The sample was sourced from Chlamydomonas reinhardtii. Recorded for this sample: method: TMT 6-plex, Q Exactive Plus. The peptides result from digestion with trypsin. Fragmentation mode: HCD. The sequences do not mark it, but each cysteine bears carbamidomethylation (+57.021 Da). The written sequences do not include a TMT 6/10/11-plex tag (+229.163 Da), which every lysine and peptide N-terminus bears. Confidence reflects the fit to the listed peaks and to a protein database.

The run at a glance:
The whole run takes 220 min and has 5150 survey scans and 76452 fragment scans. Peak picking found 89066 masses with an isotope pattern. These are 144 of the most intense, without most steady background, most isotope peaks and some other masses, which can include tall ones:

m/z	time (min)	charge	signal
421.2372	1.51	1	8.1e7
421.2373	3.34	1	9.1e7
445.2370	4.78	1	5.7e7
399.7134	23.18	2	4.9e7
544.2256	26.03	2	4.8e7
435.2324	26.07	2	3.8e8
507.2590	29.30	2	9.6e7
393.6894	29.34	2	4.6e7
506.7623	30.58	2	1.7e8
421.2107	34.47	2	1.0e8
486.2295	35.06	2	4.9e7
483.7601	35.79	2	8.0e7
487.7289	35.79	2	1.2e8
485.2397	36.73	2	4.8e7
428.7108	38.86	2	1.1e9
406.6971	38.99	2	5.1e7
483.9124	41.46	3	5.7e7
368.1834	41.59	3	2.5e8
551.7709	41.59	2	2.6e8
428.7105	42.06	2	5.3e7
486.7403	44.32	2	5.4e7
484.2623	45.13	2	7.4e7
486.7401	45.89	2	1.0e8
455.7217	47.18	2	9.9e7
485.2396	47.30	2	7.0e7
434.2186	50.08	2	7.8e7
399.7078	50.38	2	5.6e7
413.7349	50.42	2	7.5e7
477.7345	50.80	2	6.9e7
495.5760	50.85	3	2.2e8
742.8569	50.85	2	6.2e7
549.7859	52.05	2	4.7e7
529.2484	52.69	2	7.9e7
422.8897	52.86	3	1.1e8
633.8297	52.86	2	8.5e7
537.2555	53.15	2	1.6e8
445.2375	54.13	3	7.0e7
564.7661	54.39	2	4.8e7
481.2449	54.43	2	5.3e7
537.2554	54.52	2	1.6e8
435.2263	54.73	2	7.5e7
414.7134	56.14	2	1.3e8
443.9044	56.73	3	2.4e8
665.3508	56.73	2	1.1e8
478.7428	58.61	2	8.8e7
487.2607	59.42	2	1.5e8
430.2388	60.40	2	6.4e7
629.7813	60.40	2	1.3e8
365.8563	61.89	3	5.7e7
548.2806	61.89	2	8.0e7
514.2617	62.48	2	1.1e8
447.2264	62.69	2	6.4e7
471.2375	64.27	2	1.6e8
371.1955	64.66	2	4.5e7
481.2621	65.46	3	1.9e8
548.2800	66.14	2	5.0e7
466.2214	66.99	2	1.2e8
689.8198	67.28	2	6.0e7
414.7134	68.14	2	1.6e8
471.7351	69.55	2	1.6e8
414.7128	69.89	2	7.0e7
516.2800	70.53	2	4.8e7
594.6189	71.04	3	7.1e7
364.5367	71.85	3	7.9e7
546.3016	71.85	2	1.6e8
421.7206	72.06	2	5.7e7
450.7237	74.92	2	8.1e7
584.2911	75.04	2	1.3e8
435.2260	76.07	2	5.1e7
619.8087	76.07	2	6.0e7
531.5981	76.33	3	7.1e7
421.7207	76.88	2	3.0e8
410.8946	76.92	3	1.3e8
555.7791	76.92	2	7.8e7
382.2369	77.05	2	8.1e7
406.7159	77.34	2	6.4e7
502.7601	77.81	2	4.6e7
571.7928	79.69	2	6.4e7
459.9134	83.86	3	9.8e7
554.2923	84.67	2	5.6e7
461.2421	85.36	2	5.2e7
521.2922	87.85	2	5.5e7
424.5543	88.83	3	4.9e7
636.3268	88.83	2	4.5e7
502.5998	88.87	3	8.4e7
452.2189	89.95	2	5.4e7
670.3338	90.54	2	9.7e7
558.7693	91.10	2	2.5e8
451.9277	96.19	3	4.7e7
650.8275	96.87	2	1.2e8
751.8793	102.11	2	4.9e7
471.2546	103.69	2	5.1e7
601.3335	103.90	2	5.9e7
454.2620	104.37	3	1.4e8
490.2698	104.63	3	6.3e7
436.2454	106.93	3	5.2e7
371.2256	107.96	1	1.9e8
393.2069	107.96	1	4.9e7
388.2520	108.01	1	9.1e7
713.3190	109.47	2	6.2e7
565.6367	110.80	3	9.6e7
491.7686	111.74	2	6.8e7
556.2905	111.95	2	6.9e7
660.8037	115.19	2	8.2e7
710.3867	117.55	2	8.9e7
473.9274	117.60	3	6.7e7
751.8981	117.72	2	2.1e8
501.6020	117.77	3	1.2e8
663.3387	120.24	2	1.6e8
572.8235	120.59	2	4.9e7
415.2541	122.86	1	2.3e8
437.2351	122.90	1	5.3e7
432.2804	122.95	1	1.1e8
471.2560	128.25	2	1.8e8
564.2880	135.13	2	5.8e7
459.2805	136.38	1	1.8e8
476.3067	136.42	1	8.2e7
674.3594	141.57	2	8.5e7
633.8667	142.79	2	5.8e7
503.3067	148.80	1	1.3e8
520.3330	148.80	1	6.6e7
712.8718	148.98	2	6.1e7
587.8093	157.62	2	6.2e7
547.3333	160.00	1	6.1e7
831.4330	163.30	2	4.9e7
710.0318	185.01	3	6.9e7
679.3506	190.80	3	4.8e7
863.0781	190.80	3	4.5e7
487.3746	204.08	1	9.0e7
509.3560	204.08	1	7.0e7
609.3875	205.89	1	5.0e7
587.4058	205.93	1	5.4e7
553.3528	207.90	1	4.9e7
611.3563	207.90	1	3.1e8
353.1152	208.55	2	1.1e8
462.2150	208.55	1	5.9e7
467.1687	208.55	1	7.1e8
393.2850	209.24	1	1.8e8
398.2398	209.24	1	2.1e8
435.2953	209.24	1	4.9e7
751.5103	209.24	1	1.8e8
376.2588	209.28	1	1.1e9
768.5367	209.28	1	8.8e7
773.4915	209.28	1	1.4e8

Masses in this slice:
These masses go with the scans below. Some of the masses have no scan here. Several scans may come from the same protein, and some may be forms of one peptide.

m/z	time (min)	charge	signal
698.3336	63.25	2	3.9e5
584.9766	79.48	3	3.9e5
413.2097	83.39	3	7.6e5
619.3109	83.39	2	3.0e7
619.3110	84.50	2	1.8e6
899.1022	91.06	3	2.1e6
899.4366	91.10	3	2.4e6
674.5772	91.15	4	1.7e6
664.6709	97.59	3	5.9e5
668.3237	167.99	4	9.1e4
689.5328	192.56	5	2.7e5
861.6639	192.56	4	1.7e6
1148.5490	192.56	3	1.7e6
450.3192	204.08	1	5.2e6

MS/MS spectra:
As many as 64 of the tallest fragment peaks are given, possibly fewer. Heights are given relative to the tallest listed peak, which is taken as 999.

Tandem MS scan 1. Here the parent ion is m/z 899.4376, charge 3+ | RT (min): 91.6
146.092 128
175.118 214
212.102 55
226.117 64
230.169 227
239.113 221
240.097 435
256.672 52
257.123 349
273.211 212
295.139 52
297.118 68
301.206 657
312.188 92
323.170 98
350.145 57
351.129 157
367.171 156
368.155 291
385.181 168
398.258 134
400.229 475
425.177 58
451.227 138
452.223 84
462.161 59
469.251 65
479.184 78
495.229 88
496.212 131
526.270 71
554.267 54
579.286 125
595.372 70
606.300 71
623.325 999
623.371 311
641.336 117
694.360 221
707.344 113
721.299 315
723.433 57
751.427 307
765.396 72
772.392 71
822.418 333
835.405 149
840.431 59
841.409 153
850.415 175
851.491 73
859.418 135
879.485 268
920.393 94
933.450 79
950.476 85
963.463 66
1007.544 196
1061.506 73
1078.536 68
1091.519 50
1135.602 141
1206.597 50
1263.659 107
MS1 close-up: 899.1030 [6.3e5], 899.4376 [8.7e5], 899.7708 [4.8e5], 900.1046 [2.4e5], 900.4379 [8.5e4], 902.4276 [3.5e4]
Leading candidate: APPQQQQQQQQQQGAAPGS[Phospho]PQR picked at isotope +1
Match probability: 0.99
Other candidates: none
Ions assigned:
623.325 → y6-H3PO4
301.206 → b1
400.229 → y3
257.123 → QQ internal
822.418 → y9-H3PO4
721.299 → y6
623.371 → b4
751.427 → b5
879.485 → b6
230.169 → whole tag
694.360 → y7-H3PO4
175.118 → y1
273.211 → a1
1007.544 → b7
385.181 → QQQ internal
1135.602 → b8
451.227 → PPQQ internal
398.258 → b2
579.286 → PPQQQ internal
707.344 → PPQQQQ internal
1263.659 → b9
323.170 → PPQ internal
920.393 → y9
950.476 → y10-H3PO4
851.491 → a6
765.396 → y8-H3PO4
526.270 → y5-H3PO4
595.372 → a4
1078.536 → y11-H3PO4
469.251 → y4-H3PO4
226.117 → PQ internal
723.433 → a5
1206.597 → y12-H3PO4

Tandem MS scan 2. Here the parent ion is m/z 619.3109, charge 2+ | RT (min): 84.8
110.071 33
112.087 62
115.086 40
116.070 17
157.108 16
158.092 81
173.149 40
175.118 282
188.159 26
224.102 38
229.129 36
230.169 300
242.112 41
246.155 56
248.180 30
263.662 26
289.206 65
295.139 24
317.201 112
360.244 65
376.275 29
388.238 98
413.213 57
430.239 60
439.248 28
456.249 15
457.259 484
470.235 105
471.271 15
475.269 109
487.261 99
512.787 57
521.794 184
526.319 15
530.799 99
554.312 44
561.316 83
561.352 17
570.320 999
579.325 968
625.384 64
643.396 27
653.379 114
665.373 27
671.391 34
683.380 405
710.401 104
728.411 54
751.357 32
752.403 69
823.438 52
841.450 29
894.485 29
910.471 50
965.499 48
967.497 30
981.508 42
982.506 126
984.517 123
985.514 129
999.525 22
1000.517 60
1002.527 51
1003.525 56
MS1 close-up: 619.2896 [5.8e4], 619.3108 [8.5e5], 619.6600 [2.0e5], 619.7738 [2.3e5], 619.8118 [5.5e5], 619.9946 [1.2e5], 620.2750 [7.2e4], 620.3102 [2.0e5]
Leading candidate: SAS[Phospho]PVGPSAR
Match probability: 0.99
Other candidates: none
Ions assigned:
570.320 → precursor-H3PO4++
457.259 → b3-H3PO4
683.380 → y7
230.169 → whole tag
175.118 → y1
653.379 → b5-H3PO4
317.201 → b1
470.235 → y5-NH3
710.401 → b6-H3PO4
487.261 → y5
388.238 → b2
158.092 → y1-NH3
752.403 → y8-H3PO4
360.244 → a2
289.206 → a1
112.087 → imm(R-NH3)
430.239 → y4
413.213 → y4-NH3
246.155 → y2
823.438 → y9-H3PO4
554.312 → b4-H3PO4
242.112 → GPS internal
224.102 → GPS-H2O internal
229.129 → y2-NH3
751.357 → b5
894.485 → b8-H3PO4
665.373 → y7-H2O
157.108 → y1-H2O

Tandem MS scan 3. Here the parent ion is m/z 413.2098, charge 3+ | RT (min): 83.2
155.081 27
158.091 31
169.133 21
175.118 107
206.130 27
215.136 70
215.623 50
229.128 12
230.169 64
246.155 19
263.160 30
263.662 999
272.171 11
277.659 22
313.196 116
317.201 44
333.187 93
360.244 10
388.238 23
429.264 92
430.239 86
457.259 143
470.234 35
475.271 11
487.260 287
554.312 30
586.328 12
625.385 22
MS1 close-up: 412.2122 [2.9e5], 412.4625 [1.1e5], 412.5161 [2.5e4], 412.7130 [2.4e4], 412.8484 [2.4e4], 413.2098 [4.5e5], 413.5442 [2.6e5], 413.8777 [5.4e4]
The same neutral mass as scan 2, at another charge, but 2 min earlier. Recurring here: that scan's b1, b2, y1, y2, y4 and y5.
Leading candidate: SAS[Phospho]PVGPSAR
Match probability: 0.99
Other candidates: none
Ions assigned:
487.260 → y5
457.259 → b3-H3PO4
175.118 → y1
333.187 → y3
430.239 → y4
230.169 → whole tag
215.623 → y4++
317.201 → b1
470.234 → y5-NH3
158.091 → y1-NH3
554.312 → b4-H3PO4
388.238 → b2
246.155 → y2
586.328 → y6
229.128 → y2-NH3
360.244 → a2

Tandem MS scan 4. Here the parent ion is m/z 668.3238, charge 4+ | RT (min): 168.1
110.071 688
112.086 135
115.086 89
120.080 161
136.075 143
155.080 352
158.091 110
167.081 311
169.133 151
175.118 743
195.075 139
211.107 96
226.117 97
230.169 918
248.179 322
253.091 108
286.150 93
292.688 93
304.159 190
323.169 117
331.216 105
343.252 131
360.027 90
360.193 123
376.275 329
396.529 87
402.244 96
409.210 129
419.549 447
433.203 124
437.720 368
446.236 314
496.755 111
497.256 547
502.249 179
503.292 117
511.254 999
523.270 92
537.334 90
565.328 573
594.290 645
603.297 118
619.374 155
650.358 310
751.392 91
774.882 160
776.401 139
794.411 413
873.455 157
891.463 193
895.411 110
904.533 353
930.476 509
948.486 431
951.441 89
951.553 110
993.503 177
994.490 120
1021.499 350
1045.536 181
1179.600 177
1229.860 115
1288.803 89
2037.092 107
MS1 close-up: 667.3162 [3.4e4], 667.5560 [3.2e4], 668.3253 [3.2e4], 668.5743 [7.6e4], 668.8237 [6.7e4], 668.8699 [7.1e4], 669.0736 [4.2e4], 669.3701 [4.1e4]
Leading candidate: TPHHDGFPS[Phospho]PVGSPGPGSFTVQR
Match probability: 0.70
Other candidates: TPHHDGFPSPVGS[Phospho]PGPGSFTVQR [0.30]
These differ only in where the modification sits.
Ions assigned for the leading candidate:
511.254 → b7++
230.169 → whole tag
175.118 → y1
110.071 → imm(H)
594.290 → b9-H3PO4++
565.328 → b3
930.476 → y9-H2O
948.486 → y9
794.411 → y7
437.720 → b6++
155.080 → PG internal
1021.499 → b7
446.236 → y8++
650.358 → y5
891.463 → y8
1045.536 → y10
502.249 → b7-H2O++
993.503 → a7
120.080 → imm(F)
873.455 → y8-H2O
776.401 → y7-H2O
112.086 → imm(R-NH3)
409.210 → b5++
360.193 → y6-H2O++
503.292 → y4
158.091 → y1-NH3
253.091 → HD internal
331.216 → b1
402.244 → y3
286.150 → y2-NH3
523.270 → y10++
537.334 → a3

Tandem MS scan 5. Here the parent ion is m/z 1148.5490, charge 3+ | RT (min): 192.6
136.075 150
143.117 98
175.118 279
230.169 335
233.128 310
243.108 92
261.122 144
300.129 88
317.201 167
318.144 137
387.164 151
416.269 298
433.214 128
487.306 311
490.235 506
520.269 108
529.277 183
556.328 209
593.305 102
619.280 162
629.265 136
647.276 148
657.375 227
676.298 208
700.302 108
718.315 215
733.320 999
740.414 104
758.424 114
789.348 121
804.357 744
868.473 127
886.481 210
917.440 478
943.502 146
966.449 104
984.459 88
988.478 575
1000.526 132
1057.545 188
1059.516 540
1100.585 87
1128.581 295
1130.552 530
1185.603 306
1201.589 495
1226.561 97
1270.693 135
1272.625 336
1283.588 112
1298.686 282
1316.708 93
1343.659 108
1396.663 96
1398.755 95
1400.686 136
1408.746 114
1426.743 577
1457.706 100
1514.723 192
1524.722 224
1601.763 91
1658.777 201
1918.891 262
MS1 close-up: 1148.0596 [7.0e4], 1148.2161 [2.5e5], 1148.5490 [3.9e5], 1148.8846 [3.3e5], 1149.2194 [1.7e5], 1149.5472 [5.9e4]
Leading candidate: SVAS[Phospho]TTQGGGAGLQPYGSGGGAAAAAALAGGEGGGGSR picked at isotope +1
Match probability: 0.80
Other candidates: SVAST[Phospho]TQGGGAGLQPYGSGGGAAAAAALAGGEGGGGSR picked at isotope +1 [0.15]
These differ only in where the modification sits.
Ions assigned for the leading candidate:
733.320 → y9
804.357 → y10
1426.743 → b14-H3PO4
988.478 → y12
1059.516 → y13
1130.552 → y14
490.235 → y6
1201.589 → y15
917.440 → y11
1272.625 → y16
230.169 → whole tag
487.306 → b3
233.128 → PY-CO internal
1185.603 → b12-H3PO4
416.269 → b2
1128.581 → b11-H3PO4
1298.686 → b13-H3PO4
175.118 → y1
1918.891 → y24
657.375 → b5-H3PO4
1524.722 → b14
886.481 → b7-H3PO4
556.328 → b4-H3PO4
676.298 → y8
1658.777 → y22
1514.723 → y20
1057.545 → b10-H3PO4
317.201 → b1
619.280 → y7
136.075 → imm(Y)
943.502 → b8-H3PO4
261.122 → PY internal
318.144 → PYG internal
1400.686 → y18
1000.526 → b9-H3PO4
433.214 → y5
758.424 → b6-H3PO4
1283.588 → b12
1343.659 → y17
966.449 → b7-H2O
1457.706 → y19
1226.561 → b11
1396.663 → b13
243.108 → QGG internal
1601.763 → y21
300.129 → QGGG internal
984.459 → b7

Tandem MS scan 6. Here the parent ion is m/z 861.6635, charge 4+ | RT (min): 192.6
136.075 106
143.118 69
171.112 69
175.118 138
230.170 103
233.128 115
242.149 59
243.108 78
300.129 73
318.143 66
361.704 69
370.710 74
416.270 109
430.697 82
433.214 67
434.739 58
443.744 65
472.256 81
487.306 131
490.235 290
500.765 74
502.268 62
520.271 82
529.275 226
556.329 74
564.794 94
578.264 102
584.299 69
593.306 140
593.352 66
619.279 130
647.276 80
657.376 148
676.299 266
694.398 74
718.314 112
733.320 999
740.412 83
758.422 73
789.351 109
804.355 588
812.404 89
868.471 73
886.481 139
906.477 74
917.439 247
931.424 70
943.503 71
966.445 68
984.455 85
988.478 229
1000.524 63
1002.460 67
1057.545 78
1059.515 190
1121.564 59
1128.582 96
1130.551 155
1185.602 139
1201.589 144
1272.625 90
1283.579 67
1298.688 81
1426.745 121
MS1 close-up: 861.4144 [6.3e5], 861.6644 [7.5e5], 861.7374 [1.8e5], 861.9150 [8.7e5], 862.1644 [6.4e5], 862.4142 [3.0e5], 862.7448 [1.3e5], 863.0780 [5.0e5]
Leading candidate: SVAS[Phospho]TTQGGGAGLQPYGSGGGAAAAAALAGGEGGGGSR picked at isotope +1
Match probability: 0.80
Other candidates: SVAST[Phospho]TQGGGAGLQPYGSGGGAAAAAALAGGEGGGGSR picked at isotope +1 [0.15]
These differ only in where the modification sits.
Ions assigned for the leading candidate:
733.320 → y9
804.355 → y10
490.235 → y6
676.299 → y8
917.439 → y11
988.478 → y12
1059.515 → y13
1130.551 → y14
657.376 → b5-H3PO4
1201.589 → y15
1185.602 → b12-H3PO4
886.481 → b7-H3PO4
175.118 → y1
487.306 → b3
619.279 → y7
1426.745 → b14-H3PO4
416.270 → b2
136.075 → imm(Y)
230.170 → whole tag
1128.582 → b11-H3PO4
1272.625 → y16
984.455 → b7
1298.688 → b13-H3PO4
243.108 → QGG internal
1057.545 → b10-H3PO4
556.329 → b4-H3PO4
300.129 → QGGG internal
758.422 → b6-H3PO4
943.503 → b8-H3PO4
171.112 → VA internal
143.118 → VA-CO internal
966.445 → b7-H2O
433.214 → y5
1283.579 → b12
318.143 → PYG internal
1000.524 → b9-H3PO4
502.268 → LQPY internal
242.149 → LQ internal

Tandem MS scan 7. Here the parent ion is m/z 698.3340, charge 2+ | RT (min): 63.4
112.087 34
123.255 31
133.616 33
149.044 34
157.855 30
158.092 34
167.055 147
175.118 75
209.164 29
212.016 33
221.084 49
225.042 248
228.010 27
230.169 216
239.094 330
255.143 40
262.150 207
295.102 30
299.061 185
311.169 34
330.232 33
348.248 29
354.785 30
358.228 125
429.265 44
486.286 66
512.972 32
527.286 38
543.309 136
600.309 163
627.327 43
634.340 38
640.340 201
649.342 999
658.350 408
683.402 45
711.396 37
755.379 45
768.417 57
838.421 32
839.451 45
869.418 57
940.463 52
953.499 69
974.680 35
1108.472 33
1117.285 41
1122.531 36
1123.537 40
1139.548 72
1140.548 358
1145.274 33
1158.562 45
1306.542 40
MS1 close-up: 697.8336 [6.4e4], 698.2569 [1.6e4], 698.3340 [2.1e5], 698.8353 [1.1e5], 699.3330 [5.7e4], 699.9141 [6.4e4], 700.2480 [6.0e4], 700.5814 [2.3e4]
Leading candidate: GAAGGPAGANT[Phospho]SR
Match probability: 0.80
Other candidates: GAAGGPAGANTS[Phospho]R [0.20]
These differ only in where the modification sits.
Ions assigned for the leading candidate:
649.342 → precursor-H3PO4++
230.169 → whole tag
262.150 → y2
543.309 → b5
358.228 → b2
175.118 → y1
953.499 → b10
486.286 → b4
869.418 → y10-H3PO4
768.417 → b8
940.463 → y11-H3PO4
839.451 → b9
683.402 → a7
755.379 → y8-H3PO4
429.265 → b3
711.396 → b7
112.087 → imm(R-NH3)
158.092 → y1-NH3
330.232 → a2

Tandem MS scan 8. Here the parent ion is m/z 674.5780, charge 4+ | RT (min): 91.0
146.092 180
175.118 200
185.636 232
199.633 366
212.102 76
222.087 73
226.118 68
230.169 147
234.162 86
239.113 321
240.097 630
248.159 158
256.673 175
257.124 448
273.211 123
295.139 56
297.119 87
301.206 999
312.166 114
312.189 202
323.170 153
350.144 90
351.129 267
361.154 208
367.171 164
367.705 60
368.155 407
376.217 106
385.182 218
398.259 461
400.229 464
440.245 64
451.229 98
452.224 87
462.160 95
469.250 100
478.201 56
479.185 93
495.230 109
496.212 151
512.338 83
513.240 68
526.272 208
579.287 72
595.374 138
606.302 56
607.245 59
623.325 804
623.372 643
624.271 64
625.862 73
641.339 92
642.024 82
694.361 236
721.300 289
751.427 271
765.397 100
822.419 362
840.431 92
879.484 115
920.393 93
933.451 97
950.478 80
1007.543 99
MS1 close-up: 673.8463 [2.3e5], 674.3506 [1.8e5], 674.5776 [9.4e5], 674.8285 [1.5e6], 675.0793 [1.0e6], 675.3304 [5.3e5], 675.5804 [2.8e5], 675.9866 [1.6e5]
Leading candidate: APPQQQQQQQQQQGAAPGS[Phospho]PQR
Match probability: 0.99
Other candidates: none
Ions assigned:
301.206 → b1
623.325 → y6-H3PO4
623.372 → b4
400.229 → y3
398.259 → b2
257.124 → QQ internal
822.419 → y9-H3PO4
721.300 → y6
751.427 → b5
694.361 → y7-H3PO4
385.182 → QQQ internal
526.272 → y5-H3PO4
361.154 → y6++
175.118 → y1
323.170 → PPQ internal
230.169 → whole tag
595.374 → a4
273.211 → a1
879.484 → b6
312.166 → y6-H3PO4++
765.397 → y8-H3PO4
469.250 → y4-H3PO4
1007.543 → b7
451.229 → PPQQ internal
920.393 → y9
950.478 → y10-H3PO4
579.287 → PPQQQ internal
513.240 → QQQQ internal
226.118 → PQ internal

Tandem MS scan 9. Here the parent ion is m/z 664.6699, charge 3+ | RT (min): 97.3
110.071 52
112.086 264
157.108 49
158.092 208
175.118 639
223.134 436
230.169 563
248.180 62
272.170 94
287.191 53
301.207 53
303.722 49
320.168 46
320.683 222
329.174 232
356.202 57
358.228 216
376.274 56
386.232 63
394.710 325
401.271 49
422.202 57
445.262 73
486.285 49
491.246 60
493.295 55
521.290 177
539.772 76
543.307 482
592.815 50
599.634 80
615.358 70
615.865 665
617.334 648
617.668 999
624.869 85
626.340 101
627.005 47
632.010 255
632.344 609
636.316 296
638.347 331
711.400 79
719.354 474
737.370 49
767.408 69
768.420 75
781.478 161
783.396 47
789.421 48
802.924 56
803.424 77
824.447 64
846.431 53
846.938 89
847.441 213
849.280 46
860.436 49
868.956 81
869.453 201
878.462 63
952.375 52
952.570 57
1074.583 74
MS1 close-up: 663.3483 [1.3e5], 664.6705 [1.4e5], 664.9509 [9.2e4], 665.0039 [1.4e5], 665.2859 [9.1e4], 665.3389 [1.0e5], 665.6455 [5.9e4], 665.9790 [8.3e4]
Leading candidate: GAAGGPAGANTS[Phospho]RGGIAAAR
Match probability: 0.70
Other candidates: GAAGGPAGANT[Phospho]SRGGIAAAR [0.30]
These differ only in where the modification sits.
Ions assigned for the leading candidate:
175.118 → y1
230.169 → whole tag
543.307 → b5
112.086 → imm(R-NH3)
632.010 → precursor-H3PO4+++
358.228 → b2
158.092 → y1-NH3
711.400 → b7
768.420 → b8
615.358 → y7
386.232 → y8++
287.191 → b1
486.285 → b4
401.271 → a3
157.108 → y1-H2O
789.421 → b17-H3PO4++

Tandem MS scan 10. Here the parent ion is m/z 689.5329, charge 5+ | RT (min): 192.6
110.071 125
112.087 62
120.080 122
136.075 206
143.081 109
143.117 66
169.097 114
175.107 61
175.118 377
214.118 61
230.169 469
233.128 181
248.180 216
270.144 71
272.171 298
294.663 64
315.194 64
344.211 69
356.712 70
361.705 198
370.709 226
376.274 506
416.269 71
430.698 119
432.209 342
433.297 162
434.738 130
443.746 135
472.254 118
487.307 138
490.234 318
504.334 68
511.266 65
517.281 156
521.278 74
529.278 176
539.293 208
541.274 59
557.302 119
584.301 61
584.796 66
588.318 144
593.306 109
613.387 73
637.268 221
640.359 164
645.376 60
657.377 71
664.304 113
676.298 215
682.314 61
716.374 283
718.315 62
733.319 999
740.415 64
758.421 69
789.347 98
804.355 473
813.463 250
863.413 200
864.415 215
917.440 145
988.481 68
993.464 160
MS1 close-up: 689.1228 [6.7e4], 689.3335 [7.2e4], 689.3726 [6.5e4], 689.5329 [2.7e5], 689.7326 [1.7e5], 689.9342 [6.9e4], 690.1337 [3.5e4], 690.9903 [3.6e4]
Leading candidate: SVAS[Phospho]TTQGGGAGLQPYGSGGGAAAAAALAGGEGGGGSR picked at isotope +1
Match probability: 0.60
Other candidates: SVAST[Phospho]TQGGGAGLQPYGSGGGAAAAAALAGGEGGGGSR picked at isotope +1 [0.20]; SVASTT[Phospho]QGGGAGLQPYGSGGGAAAAAALAGGEGGGGSR picked at isotope +1 [0.10]
These differ only in where the modification sits.
Ions assigned for the leading candidate:
733.319 → y9
804.355 → y10
230.169 → whole tag
175.118 → y1
490.234 → y6
676.298 → y8
136.075 → imm(Y)
917.440 → y11
487.307 → b3
657.377 → b5-H3PO4
416.269 → b2
758.421 → b6-H3PO4
988.481 → y12
112.087 → imm(R-NH3)
214.118 → AAA internal

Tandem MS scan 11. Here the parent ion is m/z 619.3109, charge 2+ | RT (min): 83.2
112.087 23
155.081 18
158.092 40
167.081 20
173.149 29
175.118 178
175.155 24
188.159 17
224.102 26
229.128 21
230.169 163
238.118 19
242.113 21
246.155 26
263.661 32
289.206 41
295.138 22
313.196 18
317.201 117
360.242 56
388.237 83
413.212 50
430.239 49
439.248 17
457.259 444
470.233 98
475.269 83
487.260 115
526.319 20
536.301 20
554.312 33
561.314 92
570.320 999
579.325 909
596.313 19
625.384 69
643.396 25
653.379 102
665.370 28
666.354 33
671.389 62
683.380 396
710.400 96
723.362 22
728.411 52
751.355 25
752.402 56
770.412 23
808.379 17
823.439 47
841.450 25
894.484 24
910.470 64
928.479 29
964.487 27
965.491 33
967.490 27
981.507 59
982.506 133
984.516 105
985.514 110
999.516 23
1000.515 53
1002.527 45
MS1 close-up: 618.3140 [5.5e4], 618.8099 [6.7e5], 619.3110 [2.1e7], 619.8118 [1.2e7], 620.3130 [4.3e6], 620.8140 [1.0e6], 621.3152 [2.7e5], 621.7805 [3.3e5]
The same precursor as scan 2, but 2 min earlier. Shared peaks include that scan's b1, b2, b5, y1, y2, y4, y5 and y7.
Leading candidate: SAS[Phospho]PVGPSAR
Match probability: 0.99
Other candidates: none
Ions assigned:
570.320 → precursor-H3PO4++
457.259 → b3-H3PO4
683.380 → y7
175.118 → y1
230.169 → whole tag
317.201 → b1
487.260 → y5
653.379 → b5-H3PO4
470.233 → y5-NH3
710.400 → b6-H3PO4
388.237 → b2
752.402 → y8-H3PO4
360.242 → a2
413.212 → y4-NH3
430.239 → y4
823.439 → y9-H3PO4
289.206 → a1
158.092 → y1-NH3
666.354 → y7-NH3
554.312 → b4-H3PO4
665.370 → y7-H2O
246.155 → y2
224.102 → GPS-H2O internal
751.355 → b5
894.484 → b8-H3PO4
112.087 → imm(R-NH3)
723.362 → a5
242.113 → GPS internal
229.128 → y2-NH3
155.081 → GP internal
808.379 → b6

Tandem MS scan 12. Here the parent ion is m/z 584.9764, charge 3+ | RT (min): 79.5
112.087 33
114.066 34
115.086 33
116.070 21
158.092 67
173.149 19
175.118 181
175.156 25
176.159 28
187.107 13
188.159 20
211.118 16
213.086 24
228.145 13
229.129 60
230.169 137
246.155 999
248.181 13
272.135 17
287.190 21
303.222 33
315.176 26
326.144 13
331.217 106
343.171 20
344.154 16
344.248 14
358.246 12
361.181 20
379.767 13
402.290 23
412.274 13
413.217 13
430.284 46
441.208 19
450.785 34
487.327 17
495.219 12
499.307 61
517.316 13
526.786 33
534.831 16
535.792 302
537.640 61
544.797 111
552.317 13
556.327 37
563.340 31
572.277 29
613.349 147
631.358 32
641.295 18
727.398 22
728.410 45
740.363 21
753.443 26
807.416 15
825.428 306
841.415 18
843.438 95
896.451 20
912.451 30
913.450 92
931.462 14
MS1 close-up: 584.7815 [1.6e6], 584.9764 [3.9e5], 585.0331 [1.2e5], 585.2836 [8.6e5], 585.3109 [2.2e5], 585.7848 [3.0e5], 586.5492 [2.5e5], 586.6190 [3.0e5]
Leading candidate: KGAAGGPAGANTS[Phospho]R
Match probability: 0.70
Other candidates: KGAAGGPAGANT[Phospho]SR [0.20]
These differ only in where the modification sits.
Ions assigned for the leading candidate:
175.118 → y1
230.169 → whole tag
158.092 → y1-NH3
499.307 → b7++
450.785 → b6++
112.087 → imm(R-NH3)
563.340 → b9++
534.831 → b8++
552.317 → precursor-H3PO4+++
358.246 → b3++

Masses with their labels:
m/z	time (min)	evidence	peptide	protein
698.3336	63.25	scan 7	GAAGGPAGANT[Phospho]SR (site uncertain)	Cilia- and flagella-associated protein 263 (A0A2K3CQ22)
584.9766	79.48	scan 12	KGAAGGPAGANTS[Phospho]R (site uncertain)	Cilia- and flagella-associated protein 263 (A0A2K3CQ22)
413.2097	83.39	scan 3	SAS[Phospho]PVGPSAR	Uncharacterized protein (A0A2K3CWI5)
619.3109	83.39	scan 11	SAS[Phospho]PVGPSAR	Uncharacterized protein (A0A2K3CWI5)
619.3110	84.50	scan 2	SAS[Phospho]PVGPSAR	Uncharacterized protein (A0A2K3CWI5)
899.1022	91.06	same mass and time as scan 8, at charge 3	APPQQQQQQQQQQGAAPGS[Phospho]PQR	Uncharacterized protein (A0A2K3CWI5)
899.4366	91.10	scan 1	APPQQQQQQQQQQGAAPGS[Phospho]PQR picked at isotope +1	Uncharacterized protein (A0A2K3CWI5)
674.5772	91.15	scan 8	APPQQQQQQQQQQGAAPGS[Phospho]PQR	Uncharacterized protein (A0A2K3CWI5)
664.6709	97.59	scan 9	GAAGGPAGANTS[Phospho]RGGIAAAR (site uncertain)	Cilia- and flagella-associated protein 263 (A0A2K3CQ22)
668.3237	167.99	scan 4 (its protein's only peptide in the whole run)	TPHHDGFPS[Phospho]PVGSPGPGSFTVQR (site uncertain)	Uncharacterized protein (A0A2K3CYA2) (rests on one peptide)
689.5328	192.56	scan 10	SVAS[Phospho]TTQGGGAGLQPYGSGGGAAAAAALAGGEGGGGSR picked at isotope +1 (site uncertain)	Cilia- and flagella-associated protein 263 (A0A2K3CQ22)
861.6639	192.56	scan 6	SVAS[Phospho]TTQGGGAGLQPYGSGGGAAAAAALAGGEGGGGSR picked at isotope +1 (site uncertain)	Cilia- and flagella-associated protein 263 (A0A2K3CQ22)
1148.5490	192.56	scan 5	SVAS[Phospho]TTQGGGAGLQPYGSGGGAAAAAALAGGEGGGGSR picked at isotope +1 (site uncertain)	Cilia- and flagella-associated protein 263 (A0A2K3CQ22)
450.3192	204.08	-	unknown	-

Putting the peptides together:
- Scans 1, 2, 3, 8 and 11: 2 peptides of Uncharacterized protein (CHLRE_15g636600v5, A0A2K3CWI5). These scans cover residues 2580-2611 of its 2652 residues.
- Scans 5, 6, 7, 9, 10 and 12: 4 peptides of Cilia- and flagella-associated protein 263 (CHLRE_17g717150v5, A0A2K3CQ22). These scans cover residues 71-91 and 367-404 of its 409 residues.